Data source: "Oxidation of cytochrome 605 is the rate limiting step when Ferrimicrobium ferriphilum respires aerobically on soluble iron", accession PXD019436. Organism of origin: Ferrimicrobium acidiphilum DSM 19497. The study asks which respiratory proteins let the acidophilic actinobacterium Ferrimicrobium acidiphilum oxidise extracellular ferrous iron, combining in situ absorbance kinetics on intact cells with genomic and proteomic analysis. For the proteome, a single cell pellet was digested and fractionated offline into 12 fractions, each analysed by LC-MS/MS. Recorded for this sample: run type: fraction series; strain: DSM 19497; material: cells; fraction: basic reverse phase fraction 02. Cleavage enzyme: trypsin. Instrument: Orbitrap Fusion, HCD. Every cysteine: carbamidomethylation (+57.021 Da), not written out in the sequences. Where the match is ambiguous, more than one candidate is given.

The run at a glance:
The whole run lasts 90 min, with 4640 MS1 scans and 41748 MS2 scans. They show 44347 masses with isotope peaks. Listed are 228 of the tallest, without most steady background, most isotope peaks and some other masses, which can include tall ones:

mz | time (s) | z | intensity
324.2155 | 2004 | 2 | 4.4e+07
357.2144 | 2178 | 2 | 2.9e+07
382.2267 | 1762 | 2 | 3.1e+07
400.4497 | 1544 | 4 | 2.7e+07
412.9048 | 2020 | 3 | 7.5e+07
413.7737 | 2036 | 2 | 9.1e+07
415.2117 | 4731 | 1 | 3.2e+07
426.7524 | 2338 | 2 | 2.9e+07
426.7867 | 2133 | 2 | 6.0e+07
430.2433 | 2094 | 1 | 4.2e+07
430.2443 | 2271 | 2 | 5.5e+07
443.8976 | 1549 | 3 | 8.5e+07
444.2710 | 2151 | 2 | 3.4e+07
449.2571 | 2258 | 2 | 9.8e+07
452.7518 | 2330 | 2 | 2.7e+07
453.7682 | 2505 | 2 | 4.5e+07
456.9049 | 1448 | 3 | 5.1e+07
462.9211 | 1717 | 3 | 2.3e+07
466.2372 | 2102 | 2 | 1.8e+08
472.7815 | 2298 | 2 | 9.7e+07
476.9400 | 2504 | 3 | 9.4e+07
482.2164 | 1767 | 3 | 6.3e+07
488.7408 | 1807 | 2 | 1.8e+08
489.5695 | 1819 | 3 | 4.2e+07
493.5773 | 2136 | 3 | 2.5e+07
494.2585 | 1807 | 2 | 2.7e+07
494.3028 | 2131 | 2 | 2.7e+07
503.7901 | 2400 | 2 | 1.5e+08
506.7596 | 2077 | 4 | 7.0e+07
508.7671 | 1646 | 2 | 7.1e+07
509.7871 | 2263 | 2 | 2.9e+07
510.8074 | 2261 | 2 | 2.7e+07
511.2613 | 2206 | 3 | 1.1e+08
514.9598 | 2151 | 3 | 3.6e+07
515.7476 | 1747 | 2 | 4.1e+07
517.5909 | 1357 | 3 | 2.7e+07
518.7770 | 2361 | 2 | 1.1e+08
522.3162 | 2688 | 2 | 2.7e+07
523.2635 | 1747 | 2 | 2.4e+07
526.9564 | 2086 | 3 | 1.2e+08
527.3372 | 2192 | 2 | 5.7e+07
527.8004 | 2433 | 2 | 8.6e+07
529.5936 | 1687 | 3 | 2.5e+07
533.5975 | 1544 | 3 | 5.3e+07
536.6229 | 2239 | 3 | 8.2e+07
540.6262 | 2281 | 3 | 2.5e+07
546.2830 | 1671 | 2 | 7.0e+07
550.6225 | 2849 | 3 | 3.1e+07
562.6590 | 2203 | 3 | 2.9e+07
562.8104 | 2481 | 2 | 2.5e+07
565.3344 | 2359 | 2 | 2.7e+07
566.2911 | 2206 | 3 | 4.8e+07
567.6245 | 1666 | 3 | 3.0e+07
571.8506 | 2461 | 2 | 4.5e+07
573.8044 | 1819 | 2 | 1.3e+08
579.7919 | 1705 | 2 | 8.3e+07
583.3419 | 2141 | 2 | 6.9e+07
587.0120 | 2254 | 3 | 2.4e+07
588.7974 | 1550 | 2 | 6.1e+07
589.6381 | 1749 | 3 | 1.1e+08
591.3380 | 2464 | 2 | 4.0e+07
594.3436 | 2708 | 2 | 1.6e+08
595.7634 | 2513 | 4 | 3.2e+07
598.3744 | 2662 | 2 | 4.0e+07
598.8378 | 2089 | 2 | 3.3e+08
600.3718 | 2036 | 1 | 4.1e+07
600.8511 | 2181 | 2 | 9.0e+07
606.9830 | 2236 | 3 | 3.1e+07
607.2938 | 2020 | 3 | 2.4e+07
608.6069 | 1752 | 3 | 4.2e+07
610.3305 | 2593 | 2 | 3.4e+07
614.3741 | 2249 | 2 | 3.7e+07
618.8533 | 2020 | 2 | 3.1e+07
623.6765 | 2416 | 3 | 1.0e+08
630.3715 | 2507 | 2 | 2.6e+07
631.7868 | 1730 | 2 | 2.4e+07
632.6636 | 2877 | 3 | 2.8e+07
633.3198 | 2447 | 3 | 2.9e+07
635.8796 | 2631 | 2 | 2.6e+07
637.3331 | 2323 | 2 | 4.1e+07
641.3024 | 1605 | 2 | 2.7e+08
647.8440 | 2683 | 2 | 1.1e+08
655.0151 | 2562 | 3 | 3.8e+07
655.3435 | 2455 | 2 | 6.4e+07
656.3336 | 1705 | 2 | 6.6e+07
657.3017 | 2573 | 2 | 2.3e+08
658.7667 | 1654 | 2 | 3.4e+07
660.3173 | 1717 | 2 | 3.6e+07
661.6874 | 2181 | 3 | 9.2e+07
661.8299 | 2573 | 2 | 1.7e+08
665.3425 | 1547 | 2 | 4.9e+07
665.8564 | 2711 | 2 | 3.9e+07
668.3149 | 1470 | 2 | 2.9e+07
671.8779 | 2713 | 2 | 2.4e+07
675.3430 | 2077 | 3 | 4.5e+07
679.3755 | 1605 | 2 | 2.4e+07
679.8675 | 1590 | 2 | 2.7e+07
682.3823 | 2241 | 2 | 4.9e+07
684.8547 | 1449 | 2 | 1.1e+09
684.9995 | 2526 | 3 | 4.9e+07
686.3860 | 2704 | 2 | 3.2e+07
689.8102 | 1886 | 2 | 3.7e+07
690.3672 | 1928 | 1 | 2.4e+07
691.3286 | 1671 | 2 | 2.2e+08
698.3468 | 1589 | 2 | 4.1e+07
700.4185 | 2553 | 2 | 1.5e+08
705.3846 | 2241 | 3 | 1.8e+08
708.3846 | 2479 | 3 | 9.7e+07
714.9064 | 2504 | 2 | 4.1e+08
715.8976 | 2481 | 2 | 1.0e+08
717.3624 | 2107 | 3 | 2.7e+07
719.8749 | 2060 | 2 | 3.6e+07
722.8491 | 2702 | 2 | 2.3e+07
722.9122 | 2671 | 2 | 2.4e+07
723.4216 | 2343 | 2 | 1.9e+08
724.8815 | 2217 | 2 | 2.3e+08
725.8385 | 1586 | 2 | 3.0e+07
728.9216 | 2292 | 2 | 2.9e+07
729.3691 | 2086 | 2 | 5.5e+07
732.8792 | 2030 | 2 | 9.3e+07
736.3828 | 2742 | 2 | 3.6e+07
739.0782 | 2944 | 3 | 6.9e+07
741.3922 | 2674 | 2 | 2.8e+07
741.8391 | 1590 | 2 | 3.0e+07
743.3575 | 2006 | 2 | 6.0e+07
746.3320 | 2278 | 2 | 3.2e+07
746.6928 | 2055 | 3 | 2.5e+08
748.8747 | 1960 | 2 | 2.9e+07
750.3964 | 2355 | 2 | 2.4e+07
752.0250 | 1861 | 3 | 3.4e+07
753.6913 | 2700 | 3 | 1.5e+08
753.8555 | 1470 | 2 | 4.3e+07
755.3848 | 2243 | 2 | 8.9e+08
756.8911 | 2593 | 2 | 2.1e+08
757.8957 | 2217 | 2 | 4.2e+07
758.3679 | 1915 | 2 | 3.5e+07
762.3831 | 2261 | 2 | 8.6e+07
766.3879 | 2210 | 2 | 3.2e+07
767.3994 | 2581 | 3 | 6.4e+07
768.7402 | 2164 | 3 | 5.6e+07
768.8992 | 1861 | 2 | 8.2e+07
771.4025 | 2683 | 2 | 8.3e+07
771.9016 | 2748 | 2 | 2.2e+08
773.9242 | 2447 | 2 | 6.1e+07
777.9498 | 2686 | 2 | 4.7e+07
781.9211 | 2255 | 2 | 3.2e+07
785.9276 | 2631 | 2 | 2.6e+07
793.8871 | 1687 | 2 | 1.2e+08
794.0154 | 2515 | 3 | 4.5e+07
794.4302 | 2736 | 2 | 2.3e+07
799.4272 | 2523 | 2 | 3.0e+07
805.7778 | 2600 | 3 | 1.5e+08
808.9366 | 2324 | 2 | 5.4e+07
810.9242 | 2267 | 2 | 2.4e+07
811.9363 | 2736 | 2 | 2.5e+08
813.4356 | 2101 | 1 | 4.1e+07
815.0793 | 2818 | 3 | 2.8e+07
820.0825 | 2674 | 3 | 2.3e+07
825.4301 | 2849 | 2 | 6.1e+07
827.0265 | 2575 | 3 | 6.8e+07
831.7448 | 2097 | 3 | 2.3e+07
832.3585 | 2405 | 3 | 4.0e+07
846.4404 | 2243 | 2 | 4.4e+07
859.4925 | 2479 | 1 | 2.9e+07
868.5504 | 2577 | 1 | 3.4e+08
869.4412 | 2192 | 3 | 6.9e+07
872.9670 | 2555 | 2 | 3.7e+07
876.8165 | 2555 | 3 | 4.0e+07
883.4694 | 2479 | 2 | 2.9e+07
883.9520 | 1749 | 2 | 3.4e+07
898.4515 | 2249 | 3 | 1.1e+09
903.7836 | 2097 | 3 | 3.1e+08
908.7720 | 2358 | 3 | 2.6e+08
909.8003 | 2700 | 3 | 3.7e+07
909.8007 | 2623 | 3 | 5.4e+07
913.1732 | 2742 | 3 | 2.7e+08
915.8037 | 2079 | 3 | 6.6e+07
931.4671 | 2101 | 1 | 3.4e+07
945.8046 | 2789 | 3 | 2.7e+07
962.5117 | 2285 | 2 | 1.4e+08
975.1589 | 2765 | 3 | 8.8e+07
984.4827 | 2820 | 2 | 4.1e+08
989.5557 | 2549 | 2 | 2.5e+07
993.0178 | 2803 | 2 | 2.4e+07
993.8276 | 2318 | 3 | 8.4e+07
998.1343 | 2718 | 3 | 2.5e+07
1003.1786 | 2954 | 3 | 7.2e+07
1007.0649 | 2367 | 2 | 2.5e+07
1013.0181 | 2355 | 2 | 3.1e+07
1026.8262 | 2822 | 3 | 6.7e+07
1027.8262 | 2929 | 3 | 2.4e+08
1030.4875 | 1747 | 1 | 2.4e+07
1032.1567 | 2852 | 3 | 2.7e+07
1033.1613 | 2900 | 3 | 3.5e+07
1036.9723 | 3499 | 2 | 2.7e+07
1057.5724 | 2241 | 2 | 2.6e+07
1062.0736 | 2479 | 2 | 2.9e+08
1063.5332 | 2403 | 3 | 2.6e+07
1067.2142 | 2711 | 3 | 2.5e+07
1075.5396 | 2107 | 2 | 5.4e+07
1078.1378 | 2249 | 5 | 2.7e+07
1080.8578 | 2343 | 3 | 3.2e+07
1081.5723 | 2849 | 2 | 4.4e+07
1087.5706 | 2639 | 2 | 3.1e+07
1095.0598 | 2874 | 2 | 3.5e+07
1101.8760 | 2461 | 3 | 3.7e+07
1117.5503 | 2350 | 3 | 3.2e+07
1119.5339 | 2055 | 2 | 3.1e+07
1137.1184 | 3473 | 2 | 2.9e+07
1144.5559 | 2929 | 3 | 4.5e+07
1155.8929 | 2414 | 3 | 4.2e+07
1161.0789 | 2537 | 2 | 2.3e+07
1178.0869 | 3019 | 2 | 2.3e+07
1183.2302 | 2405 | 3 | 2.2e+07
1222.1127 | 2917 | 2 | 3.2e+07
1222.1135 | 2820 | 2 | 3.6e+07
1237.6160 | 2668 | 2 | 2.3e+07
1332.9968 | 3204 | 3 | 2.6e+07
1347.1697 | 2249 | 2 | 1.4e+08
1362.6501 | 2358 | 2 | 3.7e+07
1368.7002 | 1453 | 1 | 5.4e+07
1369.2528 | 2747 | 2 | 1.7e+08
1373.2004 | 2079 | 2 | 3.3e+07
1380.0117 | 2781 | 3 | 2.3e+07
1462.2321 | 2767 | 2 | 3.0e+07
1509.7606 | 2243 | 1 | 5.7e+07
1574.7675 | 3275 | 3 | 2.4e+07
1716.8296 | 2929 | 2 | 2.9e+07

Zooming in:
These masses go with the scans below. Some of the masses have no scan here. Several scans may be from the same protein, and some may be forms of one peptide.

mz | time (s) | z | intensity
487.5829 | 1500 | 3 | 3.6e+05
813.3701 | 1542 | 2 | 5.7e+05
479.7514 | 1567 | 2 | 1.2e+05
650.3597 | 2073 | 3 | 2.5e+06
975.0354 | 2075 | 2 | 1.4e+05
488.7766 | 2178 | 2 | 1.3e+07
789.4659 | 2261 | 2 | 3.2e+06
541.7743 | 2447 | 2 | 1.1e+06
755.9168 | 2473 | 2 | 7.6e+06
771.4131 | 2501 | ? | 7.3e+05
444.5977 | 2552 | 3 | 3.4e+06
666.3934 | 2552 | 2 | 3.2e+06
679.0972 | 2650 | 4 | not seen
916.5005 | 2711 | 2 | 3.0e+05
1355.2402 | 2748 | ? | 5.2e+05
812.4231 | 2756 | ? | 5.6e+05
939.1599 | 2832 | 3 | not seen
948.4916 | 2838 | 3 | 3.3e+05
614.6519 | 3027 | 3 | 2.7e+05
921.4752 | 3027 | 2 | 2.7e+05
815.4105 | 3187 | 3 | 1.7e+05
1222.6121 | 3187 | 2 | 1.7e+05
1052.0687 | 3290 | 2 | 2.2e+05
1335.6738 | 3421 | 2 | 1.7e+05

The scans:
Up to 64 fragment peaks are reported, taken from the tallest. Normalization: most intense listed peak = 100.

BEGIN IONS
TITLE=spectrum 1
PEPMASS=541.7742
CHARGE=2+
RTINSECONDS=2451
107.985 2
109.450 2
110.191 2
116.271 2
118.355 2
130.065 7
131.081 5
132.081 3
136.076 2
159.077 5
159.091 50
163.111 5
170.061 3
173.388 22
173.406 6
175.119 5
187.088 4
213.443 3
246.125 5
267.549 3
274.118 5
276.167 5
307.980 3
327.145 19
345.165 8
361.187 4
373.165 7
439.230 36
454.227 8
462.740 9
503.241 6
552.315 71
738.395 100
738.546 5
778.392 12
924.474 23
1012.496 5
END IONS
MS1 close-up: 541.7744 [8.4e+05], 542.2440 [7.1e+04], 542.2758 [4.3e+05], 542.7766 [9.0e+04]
Assignment: ASWWLYTR
Reliability: 99%
Peak annotations: 175.119 (y1); 276.167 (y2); 439.230 (y3); 552.315 (y4); 738.395 (y5); 924.474 (y6); 462.740 (y6++); 159.077 (b2); 361.187 (y5-NH3++); 454.227 (y6-NH3++); 327.145 (b3-H2O); 131.081 (a2); 246.125 (int(SW-CO)); 274.118 (int(SW)); 373.165 (int(WW)); 136.076 (imm. Y); 159.091 (imm. W)

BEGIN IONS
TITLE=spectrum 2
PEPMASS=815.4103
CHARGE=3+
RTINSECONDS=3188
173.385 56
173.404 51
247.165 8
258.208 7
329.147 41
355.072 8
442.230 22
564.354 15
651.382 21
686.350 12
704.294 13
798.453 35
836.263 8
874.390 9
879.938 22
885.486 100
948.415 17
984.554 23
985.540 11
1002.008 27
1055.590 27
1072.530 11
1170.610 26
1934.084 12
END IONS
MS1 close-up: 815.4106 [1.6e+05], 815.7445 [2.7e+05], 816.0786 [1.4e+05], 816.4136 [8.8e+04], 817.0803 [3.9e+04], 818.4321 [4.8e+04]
Assignment: AEQLPFPDQTFDAVSFSYLLR
Reliability: 99%
Peak annotations: 564.354 (y4); 651.382 (y5); 798.453 (y6); 885.486 (y7); 984.554 (y8); 1055.590 (y9); 1170.610 (y10); 879.938 (y15++); 1002.008 (y17++); 329.147 (b3); 442.230 (b4); 686.350 (b6); 704.294 (int(PDQTFD))

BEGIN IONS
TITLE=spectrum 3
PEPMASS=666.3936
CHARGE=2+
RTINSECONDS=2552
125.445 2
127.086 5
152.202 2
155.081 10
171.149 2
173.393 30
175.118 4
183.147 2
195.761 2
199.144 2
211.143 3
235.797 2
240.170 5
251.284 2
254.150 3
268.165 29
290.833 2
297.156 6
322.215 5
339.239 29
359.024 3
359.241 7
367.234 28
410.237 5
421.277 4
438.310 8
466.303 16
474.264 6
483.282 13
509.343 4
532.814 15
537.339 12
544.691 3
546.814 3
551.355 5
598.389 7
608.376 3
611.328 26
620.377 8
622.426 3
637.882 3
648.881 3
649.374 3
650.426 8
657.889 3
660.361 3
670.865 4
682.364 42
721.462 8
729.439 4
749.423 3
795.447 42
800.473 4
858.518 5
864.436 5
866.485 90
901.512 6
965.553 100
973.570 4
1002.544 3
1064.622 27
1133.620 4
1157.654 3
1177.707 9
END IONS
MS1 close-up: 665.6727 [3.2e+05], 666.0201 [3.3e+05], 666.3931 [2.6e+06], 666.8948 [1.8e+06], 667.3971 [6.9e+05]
Assignment: GPLVVALAHDLAR
Reliability: 99%
Peak annotations: 175.118 (y1); 359.241 (y3); 474.264 (y4); 611.328 (y5); 682.364 (y6); 795.447 (y7); 866.485 (y8); 965.553 (y9); 483.282 (y9++); 1064.622 (y10); 532.814 (y10++); 1177.707 (y11); 637.882 (y12++); 155.081 (b2); 268.165 (b3); 367.234 (b4); 466.303 (b5); 537.339 (b6); 650.426 (b7); 721.462 (b8); 858.518 (b9); 1157.654 (b12); 127.086 (a2); 240.170 (a3); 339.239 (a4); 438.310 (a5); 509.343 (a6); 622.426 (a7); 171.149 (int(VV-CO)); 199.144 (int(VV)); 211.143 (int(PL))

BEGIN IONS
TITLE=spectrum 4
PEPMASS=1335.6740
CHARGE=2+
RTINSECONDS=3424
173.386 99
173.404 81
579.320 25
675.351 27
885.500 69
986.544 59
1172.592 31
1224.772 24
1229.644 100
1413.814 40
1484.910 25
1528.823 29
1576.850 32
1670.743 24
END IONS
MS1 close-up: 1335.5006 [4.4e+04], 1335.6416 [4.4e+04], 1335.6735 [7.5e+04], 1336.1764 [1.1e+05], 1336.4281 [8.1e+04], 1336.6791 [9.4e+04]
Assignment: [-17.0265]-QALTSITDSELDALGWTPIGQAPFR
Reliability: 60%
Peak annotations: 675.351 (y6); 885.500 (y8); 986.544 (y9); 1229.644 (y11); 579.320 (b6-H2O)

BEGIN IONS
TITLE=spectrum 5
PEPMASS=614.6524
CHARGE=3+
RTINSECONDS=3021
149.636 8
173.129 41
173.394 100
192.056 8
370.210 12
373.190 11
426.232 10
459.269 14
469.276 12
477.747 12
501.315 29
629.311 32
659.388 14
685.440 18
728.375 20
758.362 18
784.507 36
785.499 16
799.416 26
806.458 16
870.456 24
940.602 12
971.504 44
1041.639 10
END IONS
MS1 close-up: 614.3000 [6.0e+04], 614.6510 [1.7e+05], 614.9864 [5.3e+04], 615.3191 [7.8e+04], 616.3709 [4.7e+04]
Assignment: SIGGTVNEITAAVCVLTH
Reliability: 90%
Peak annotations: 370.210 (y3); 469.276 (y4); 629.311 (y5); 728.375 (y6); 799.416 (y7); 870.456 (y8); 971.504 (y9); 758.362 (b8); 173.129 (a2); 373.190 (int(CVL))

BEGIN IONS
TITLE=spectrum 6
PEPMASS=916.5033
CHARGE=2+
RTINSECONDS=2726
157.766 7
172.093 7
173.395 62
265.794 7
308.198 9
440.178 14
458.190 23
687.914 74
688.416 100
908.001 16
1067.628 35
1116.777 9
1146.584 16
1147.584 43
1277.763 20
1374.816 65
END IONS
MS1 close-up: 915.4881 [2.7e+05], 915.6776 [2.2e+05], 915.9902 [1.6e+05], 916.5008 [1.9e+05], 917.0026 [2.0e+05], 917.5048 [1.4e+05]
Assignment: SPEGSPPIPLVIEFPPR
Reliability: 60%
Peak annotations: 1067.628 (y9); 1277.763 (y11); 1374.816 (y12); 687.914 (y12++); 458.190 (b5); 440.178 (b5-H2O); 308.198 (int(PPI)); 688.416 (y12++ 13C)

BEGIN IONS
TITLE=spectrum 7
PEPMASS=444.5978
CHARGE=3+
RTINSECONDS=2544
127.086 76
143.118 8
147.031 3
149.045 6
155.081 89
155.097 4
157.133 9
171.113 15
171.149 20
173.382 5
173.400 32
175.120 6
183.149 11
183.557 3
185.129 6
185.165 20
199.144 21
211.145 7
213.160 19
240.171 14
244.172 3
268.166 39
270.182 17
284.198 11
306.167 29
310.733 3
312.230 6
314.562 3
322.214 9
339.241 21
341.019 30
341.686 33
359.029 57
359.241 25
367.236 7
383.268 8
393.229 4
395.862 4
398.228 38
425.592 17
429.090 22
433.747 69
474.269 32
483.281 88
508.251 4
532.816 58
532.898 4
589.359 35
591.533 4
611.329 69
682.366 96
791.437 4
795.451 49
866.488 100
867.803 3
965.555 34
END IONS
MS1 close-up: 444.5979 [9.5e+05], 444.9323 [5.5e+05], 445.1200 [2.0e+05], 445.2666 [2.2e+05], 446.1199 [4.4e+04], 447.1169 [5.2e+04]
The same neutral mass as scan 3, at another charge and at about the same time. Shared peaks include scan 3's y4, y5, y6, y7, y8, y9, y9++ and y10++.
Assignment: GPLVVALAHDLAR
Reliability: 99%
Peak annotations: 175.120 (y1); 359.241 (y3); 474.269 (y4); 611.329 (y5); 306.167 (y5++); 682.366 (y6); 341.686 (y6++); 795.451 (y7); 398.228 (y7++); 866.488 (y8); 433.747 (y8++); 965.555 (y9); 483.281 (y9++); 532.816 (y10++); 589.359 (y11++); 425.592 (y12+++); 155.081 (b2); 268.166 (b3); 367.236 (b4); 127.086 (a2); 240.171 (a3); 339.241 (a4); 143.118 (int(VA-CO)); 157.133 (int(AL-CO)); 171.113 (int(VA)); 171.149 (int(VV-CO)); 183.149 (int(PL-CO)); 185.129 (int(AL)); 185.165 (int(LV-CO)); 199.144 (int(VV)); 211.145 (int(PL)); 213.160 (int(LV)); 270.182 (int(VVA)); 284.198 (int(VAL)); 312.230 (int(LVV)); 383.268 (int(LVVA)); 393.229 (int(ALAH))

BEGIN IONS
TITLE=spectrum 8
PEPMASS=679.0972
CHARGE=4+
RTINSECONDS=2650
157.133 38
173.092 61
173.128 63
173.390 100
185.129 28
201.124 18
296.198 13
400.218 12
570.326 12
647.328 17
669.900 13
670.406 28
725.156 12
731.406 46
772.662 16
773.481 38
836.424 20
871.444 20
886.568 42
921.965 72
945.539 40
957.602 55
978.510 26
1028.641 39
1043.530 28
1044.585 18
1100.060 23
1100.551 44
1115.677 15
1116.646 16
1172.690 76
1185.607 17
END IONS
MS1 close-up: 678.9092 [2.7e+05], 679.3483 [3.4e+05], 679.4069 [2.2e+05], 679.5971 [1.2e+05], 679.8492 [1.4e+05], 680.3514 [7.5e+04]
Assignment: SIGGTVNEITAAVCVLTHN[+0.9840]KPGSVCK
Reliability: 50%
Peak annotations: 647.328 (y6); 921.965 (y17++); 978.510 (y18++); 1100.060 (y20++); 201.124 (b2); 871.444 (b9); 1043.530 (b11); 173.128 (a2)

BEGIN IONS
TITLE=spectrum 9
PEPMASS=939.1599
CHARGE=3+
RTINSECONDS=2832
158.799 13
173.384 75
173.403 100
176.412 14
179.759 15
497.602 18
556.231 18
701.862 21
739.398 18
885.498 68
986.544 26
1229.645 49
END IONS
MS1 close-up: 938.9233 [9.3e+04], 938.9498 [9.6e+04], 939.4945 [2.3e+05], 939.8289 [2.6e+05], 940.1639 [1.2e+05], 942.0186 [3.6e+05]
Assignment: KQALTSITDSELDALGWTPIGQAPFR
Reliability: 60%
Peak annotations: 885.498 (y8); 986.544 (y9); 1229.645 (y11); 701.862 (b13++)

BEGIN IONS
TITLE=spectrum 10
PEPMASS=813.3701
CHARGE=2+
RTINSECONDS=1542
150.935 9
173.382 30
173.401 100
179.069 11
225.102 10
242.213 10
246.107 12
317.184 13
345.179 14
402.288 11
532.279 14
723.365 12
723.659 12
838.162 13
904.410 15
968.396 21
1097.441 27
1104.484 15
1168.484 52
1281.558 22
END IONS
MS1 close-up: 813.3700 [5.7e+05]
Assignment: TSGVIAESSM[+15.9949]DEVER
Reliability: 90%
Peak annotations: 532.279 (y4); 968.396 (y8); 1097.441 (y9); 1168.484 (y10); 1281.558 (y11); 246.107 (b3); 345.179 (b4); 1104.484 (y10-CH4SO); 317.184 (a4)

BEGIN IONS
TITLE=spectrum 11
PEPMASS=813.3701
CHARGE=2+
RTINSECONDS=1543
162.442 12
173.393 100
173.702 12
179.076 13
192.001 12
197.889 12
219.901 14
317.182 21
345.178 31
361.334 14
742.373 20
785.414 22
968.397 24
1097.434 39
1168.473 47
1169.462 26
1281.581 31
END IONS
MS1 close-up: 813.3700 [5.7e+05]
The same precursor as scan 10 and at about the same time. The peaks in common include that scan's b4, y8, y9, y10 and y11.
Assignment: TSGVIAESSM[+15.9949]DEVER
Reliability: 90%
Peak annotations: 968.397 (y8); 1097.434 (y9); 1168.473 (y10); 1281.581 (y11); 345.178 (b4); 317.182 (a4)

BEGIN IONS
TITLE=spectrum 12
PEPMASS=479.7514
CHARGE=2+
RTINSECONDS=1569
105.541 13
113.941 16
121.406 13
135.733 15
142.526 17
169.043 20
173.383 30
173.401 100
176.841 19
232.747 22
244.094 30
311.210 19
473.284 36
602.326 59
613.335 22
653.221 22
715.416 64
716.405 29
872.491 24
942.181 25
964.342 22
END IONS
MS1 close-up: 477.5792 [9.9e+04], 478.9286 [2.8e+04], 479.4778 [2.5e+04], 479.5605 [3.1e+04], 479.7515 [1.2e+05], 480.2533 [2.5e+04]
Assignment: DQLEANLR
Reliability: 90%
Peak annotations: 473.284 (y4); 602.326 (y5); 715.416 (y6); 244.094 (b2)

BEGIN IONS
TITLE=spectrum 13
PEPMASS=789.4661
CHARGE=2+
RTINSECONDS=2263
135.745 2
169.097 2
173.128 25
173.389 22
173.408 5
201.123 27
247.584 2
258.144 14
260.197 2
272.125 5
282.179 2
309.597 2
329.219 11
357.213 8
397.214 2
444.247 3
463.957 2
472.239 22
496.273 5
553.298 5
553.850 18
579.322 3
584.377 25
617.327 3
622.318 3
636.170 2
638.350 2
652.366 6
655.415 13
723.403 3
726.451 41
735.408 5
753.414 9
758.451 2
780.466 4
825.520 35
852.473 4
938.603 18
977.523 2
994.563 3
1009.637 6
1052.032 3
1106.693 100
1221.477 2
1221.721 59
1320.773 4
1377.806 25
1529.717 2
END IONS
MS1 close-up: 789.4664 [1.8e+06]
Assignment: TVGVDPALVAAPQVIK
Reliability: 99%
Peak annotations: 260.197 (y2); 584.377 (y5); 655.415 (y6); 726.451 (y7); 825.520 (y8); 938.603 (y9); 1009.637 (y10); 1106.693 (y11); 553.850 (y11++); 1221.721 (y12); 1377.806 (y14); 201.123 (b2); 258.144 (b3); 357.213 (b4); 472.239 (b5); 753.414 (b8); 994.563 (b11); 622.318 (b7-H2O); 735.408 (b8-H2O); 173.128 (a2); 329.219 (a4); 444.247 (a5); 780.466 (precursor-H2O++); 169.097 (int(PA)); 272.125 (int(GVD)); 282.179 (int(PAL))

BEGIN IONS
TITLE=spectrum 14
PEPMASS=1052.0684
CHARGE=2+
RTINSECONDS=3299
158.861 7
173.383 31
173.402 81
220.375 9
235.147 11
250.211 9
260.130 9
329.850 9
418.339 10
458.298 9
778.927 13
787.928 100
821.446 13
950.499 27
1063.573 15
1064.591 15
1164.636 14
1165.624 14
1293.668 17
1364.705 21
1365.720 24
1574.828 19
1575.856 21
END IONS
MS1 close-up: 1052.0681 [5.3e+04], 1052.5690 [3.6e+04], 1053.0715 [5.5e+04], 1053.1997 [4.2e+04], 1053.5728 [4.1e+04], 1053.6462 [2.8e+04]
Assignment: no peptide assigned

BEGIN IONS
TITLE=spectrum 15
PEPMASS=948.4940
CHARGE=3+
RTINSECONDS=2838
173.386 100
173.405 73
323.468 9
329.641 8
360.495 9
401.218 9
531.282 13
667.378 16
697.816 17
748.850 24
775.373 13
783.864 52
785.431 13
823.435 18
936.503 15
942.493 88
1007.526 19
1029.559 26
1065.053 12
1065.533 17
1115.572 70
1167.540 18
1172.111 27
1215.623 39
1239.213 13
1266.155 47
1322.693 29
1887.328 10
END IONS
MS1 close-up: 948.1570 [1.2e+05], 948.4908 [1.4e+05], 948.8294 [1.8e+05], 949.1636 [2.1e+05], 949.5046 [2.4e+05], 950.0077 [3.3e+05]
Assignment: QALTSITDSELDALGWTPIGQAPFRR
Reliability: 90%
Peak annotations: 785.431 (y14++); 1007.526 (y18++); 1065.053 (y19++); 1115.572 (y20++); 1172.111 (y21++); 1215.623 (y22++); 1266.155 (y23++); 1322.693 (y24++); 942.493 (precursor-H2O+++)

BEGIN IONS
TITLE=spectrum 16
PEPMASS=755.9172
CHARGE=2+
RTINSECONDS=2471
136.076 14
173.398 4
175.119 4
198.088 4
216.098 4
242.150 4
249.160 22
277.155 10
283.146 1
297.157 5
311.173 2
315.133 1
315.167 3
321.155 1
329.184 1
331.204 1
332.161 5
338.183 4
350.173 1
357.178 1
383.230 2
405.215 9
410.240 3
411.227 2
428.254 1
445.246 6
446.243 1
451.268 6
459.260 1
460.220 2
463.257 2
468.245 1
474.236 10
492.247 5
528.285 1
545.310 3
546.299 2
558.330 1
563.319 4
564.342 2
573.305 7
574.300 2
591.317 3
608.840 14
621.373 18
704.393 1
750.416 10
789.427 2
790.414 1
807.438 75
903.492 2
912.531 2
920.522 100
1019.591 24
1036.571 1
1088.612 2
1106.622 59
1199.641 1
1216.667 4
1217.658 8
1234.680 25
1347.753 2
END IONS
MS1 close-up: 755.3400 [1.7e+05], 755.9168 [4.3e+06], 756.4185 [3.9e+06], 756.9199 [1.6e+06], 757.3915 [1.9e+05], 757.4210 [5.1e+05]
Assignment: YLQSVIGEGIIYR
Reliability: 99%
Peak annotations: 175.119 (y1); 338.183 (y2); 451.268 (y3); 621.373 (y5); 750.416 (y6); 807.438 (y7); 920.522 (y8); 1019.591 (y9); 1106.622 (y10); 1234.680 (y11); 277.155 (b2); 405.215 (b3); 492.247 (b4); 591.317 (b5); 704.393 (b6); 321.155 (y2-NH3); 789.427 (y7-H2O); 790.414 (y7-NH3); 903.492 (y8-NH3); 1088.612 (y10-H2O); 1216.667 (y11-H2O); 1217.658 (y11-NH3); 608.840 (y11-H2O++); 474.236 (b4-H2O); 573.305 (b5-H2O); 249.160 (a2); 563.319 (a5); 198.088 (int(QS-H2O)); 216.098 (int(QS)); 242.150 (int(LQ)); 297.157 (int(QSV-H2O)); 311.173 (int(LQS-H2O)); 315.167 (int(QSV)); 329.184 (int(LQS)); 357.178 (int(IGEG)); 428.254 (int(LQSV)); 136.076 (imm. Y)

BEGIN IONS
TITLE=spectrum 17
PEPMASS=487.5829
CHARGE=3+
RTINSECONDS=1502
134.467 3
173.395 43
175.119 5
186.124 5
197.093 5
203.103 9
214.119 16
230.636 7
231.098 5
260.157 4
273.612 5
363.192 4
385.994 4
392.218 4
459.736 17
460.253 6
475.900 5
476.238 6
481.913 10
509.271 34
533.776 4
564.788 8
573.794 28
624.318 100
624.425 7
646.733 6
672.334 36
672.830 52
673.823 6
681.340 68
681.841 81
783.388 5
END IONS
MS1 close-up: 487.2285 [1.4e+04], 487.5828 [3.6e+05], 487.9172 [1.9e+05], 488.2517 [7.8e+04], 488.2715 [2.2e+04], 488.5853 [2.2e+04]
Assignment: VNTEVTEIDRER
Reliability: 99%
Peak annotations: 175.119 (y1); 230.636 (y3++); 459.736 (y7++); 509.271 (y8++); 573.794 (y9++); 624.318 (y10++); 681.340 (y11++); 214.119 (b2); 564.788 (y9-H2O++); 672.334 (y11-H2O++); 672.830 (y11-NH3++); 197.093 (b2-NH3); 186.124 (a2); 481.913 (precursor-NH3+++); 203.103 (int(TE-CO)); 231.098 (int(TE)); 681.841 (y11++ 13C)

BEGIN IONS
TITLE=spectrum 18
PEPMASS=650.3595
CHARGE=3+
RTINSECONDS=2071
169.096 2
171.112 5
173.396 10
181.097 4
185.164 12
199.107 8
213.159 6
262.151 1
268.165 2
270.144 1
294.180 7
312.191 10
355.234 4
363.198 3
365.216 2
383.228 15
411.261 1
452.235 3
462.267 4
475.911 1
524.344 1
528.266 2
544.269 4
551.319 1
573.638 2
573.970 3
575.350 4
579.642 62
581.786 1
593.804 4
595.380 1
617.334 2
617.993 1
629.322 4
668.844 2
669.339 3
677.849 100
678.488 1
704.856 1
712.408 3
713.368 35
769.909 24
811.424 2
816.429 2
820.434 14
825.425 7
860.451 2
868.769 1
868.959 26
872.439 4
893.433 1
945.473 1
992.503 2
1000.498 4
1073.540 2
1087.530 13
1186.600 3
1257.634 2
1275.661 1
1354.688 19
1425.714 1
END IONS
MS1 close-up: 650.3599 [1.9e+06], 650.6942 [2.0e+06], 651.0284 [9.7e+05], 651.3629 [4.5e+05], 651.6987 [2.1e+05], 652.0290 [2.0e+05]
Assignment: VLPTLAPAVSQCHIVTSR
Reliability: 99%
Peak annotations: 262.151 (y2); 363.198 (y3); 462.267 (y4); 575.350 (y5); 712.408 (y6); 872.439 (y7); 1000.498 (y8); 1087.530 (y9); 544.269 (y9++); 1186.600 (y10); 593.804 (y10++); 1257.634 (y11); 629.322 (y11++); 1354.688 (y12); 677.849 (y12++); 1425.714 (y13); 713.368 (y13++); 769.909 (y14++); 820.434 (y15++); 868.959 (y16++); 579.642 (y16+++); 617.334 (y17+++); 213.159 (b2); 411.261 (b4); 524.344 (b5); 595.380 (b6); 668.844 (y12-H2O++); 669.339 (y12-NH3++); 704.856 (y13-NH3++); 811.424 (y15-H2O++); 860.451 (y16-NH3++); 185.164 (a2); 169.096 (int(AP)); 171.112 (int(AV)); 181.097 (int(PT-H2O)); 199.107 (int(PT)); 268.165 (int(PAV)); 294.180 (int(LPT-H2O)); 312.191 (int(LPT)); 383.228 (int(PTLA)); 551.319 (int(PTLAPA))

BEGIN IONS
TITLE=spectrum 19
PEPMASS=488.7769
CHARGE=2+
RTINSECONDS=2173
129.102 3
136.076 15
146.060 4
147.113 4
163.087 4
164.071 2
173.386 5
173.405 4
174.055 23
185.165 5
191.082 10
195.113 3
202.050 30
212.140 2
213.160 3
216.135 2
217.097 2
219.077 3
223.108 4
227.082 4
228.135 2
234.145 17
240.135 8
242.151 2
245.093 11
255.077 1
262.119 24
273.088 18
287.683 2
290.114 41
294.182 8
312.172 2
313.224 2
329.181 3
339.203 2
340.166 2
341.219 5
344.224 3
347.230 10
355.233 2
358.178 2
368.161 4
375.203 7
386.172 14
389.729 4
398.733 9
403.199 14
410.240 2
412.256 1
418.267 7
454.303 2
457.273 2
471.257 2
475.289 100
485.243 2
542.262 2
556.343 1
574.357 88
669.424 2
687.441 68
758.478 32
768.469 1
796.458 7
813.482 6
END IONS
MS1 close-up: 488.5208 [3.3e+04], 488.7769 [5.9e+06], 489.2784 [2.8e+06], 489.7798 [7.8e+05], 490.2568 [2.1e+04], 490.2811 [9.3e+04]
Assignment: W[+31.9898]ALVGALSK
Reliability: 90%
Peak annotations: 147.113 (y1); 234.145 (y2); 347.230 (y3); 418.267 (y4); 475.289 (y5); 574.357 (y6); 287.683 (y6++); 687.441 (y7); 344.224 (y7++); 758.478 (y8); 290.114 (b2); 403.199 (b3); 129.102 (y1-H2O); 216.135 (y2-H2O); 556.343 (y6-H2O); 191.082 (a1); 262.119 (a2); 375.203 (a3); 185.165 (int(LV-CO)); 213.160 (int(LV)); 228.135 (int(VGA)); 242.151 (int(GAL)); 329.181 (int(GALS)); 341.219 (int(ALVG))

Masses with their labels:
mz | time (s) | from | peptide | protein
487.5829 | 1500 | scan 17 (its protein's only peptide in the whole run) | VNTEVTEIDRER | cdr2 (rests on one peptide)
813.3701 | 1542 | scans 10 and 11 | TSGVIAESSM[+15.9949]DEVER | Uncharacterized protein (A0A0D8FUC5)
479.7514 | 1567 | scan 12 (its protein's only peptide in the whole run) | DQLEANLR | tgt (rests on one peptide)
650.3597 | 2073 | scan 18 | VLPTLAPAVSQCHIVTSR | nnr
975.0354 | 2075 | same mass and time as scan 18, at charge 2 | VLPTLAPAVSQCHIVTSR | nnr
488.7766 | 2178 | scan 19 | W[+31.9898]ALVGALSK | DUF929 domain-containing protein (A0A0D8FV04)
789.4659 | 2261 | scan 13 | TVGVDPALVAAPQVIK | DUF929 domain-containing protein (A0A0D8FV04)
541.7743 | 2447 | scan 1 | ASWWLYTR | ubiE4
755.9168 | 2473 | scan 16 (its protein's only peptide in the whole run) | YLQSVIGEGIIYR | Putative multidrug export ATP-binding/permease protein (A0A0D8FXD9) (rests on one peptide)
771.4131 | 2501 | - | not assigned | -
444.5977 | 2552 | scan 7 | GPLVVALAHDLAR | Endo-beta-1,6-galactanase-like domain-containing protein (A0A0D8FXS2)
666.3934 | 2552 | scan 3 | GPLVVALAHDLAR | Endo-beta-1,6-galactanase-like domain-containing protein (A0A0D8FXS2)
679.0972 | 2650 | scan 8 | SIGGTVNEITAAVCVLTHN[+0.9840]KPGSVCK (uncertain) | DUF929 domain-containing protein (A0A0D8FV04), if the peptide is right
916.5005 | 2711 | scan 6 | SPEGSPPIPLVIEFPPR (uncertain) | Endo-beta-1,6-galactanase-like domain-containing protein (A0A0D8FXS2), if the peptide is right
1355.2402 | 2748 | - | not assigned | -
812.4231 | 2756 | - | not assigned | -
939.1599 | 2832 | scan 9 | KQALTSITDSELDALGWTPIGQAPFR (uncertain) | Uncharacterized protein (A0A0D8FUC5), if the peptide is right
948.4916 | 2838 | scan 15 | QALTSITDSELDALGWTPIGQAPFRR | Uncharacterized protein (A0A0D8FUC5)
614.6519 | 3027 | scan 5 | SIGGTVNEITAAVCVLTH | DUF929 domain-containing protein (A0A0D8FV04)
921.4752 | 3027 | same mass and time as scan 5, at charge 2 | SIGGTVNEITAAVCVLTH | DUF929 domain-containing protein (A0A0D8FV04)
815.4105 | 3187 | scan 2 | AEQLPFPDQTFDAVSFSYLLR | ubiE4
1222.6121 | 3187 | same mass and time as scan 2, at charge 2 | AEQLPFPDQTFDAVSFSYLLR | ubiE4
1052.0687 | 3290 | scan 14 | not assigned | -
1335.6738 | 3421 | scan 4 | [-17.0265]-QALTSITDSELDALGWTPIGQAPFR (uncertain) | Uncharacterized protein (A0A0D8FUC5), if the peptide is right

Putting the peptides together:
- Scans 1 and 2: 2 peptides of Demethylmenaquinone methyltransferase (ubiE4, A0A0D8FTQ8). These scans cover residues 110-130 and 167-174 of its 248 residues.
- Scans 5, 13 and 19: 3 peptides of DUF929 domain-containing protein (FEAC_12650, A0A0D8FV04). These scans cover residues 69-84, 113-121 and 244-261 of its 280 residues. Scan 8 may belong here too.
- Scans 10, 11 and 15: 2 peptides of Uncharacterized protein (FEAC_13850, A0A0D8FUC5). These scans cover residues 104-129 and 155-169 of its 264 residues. Scans 4 and 9 may belong here too.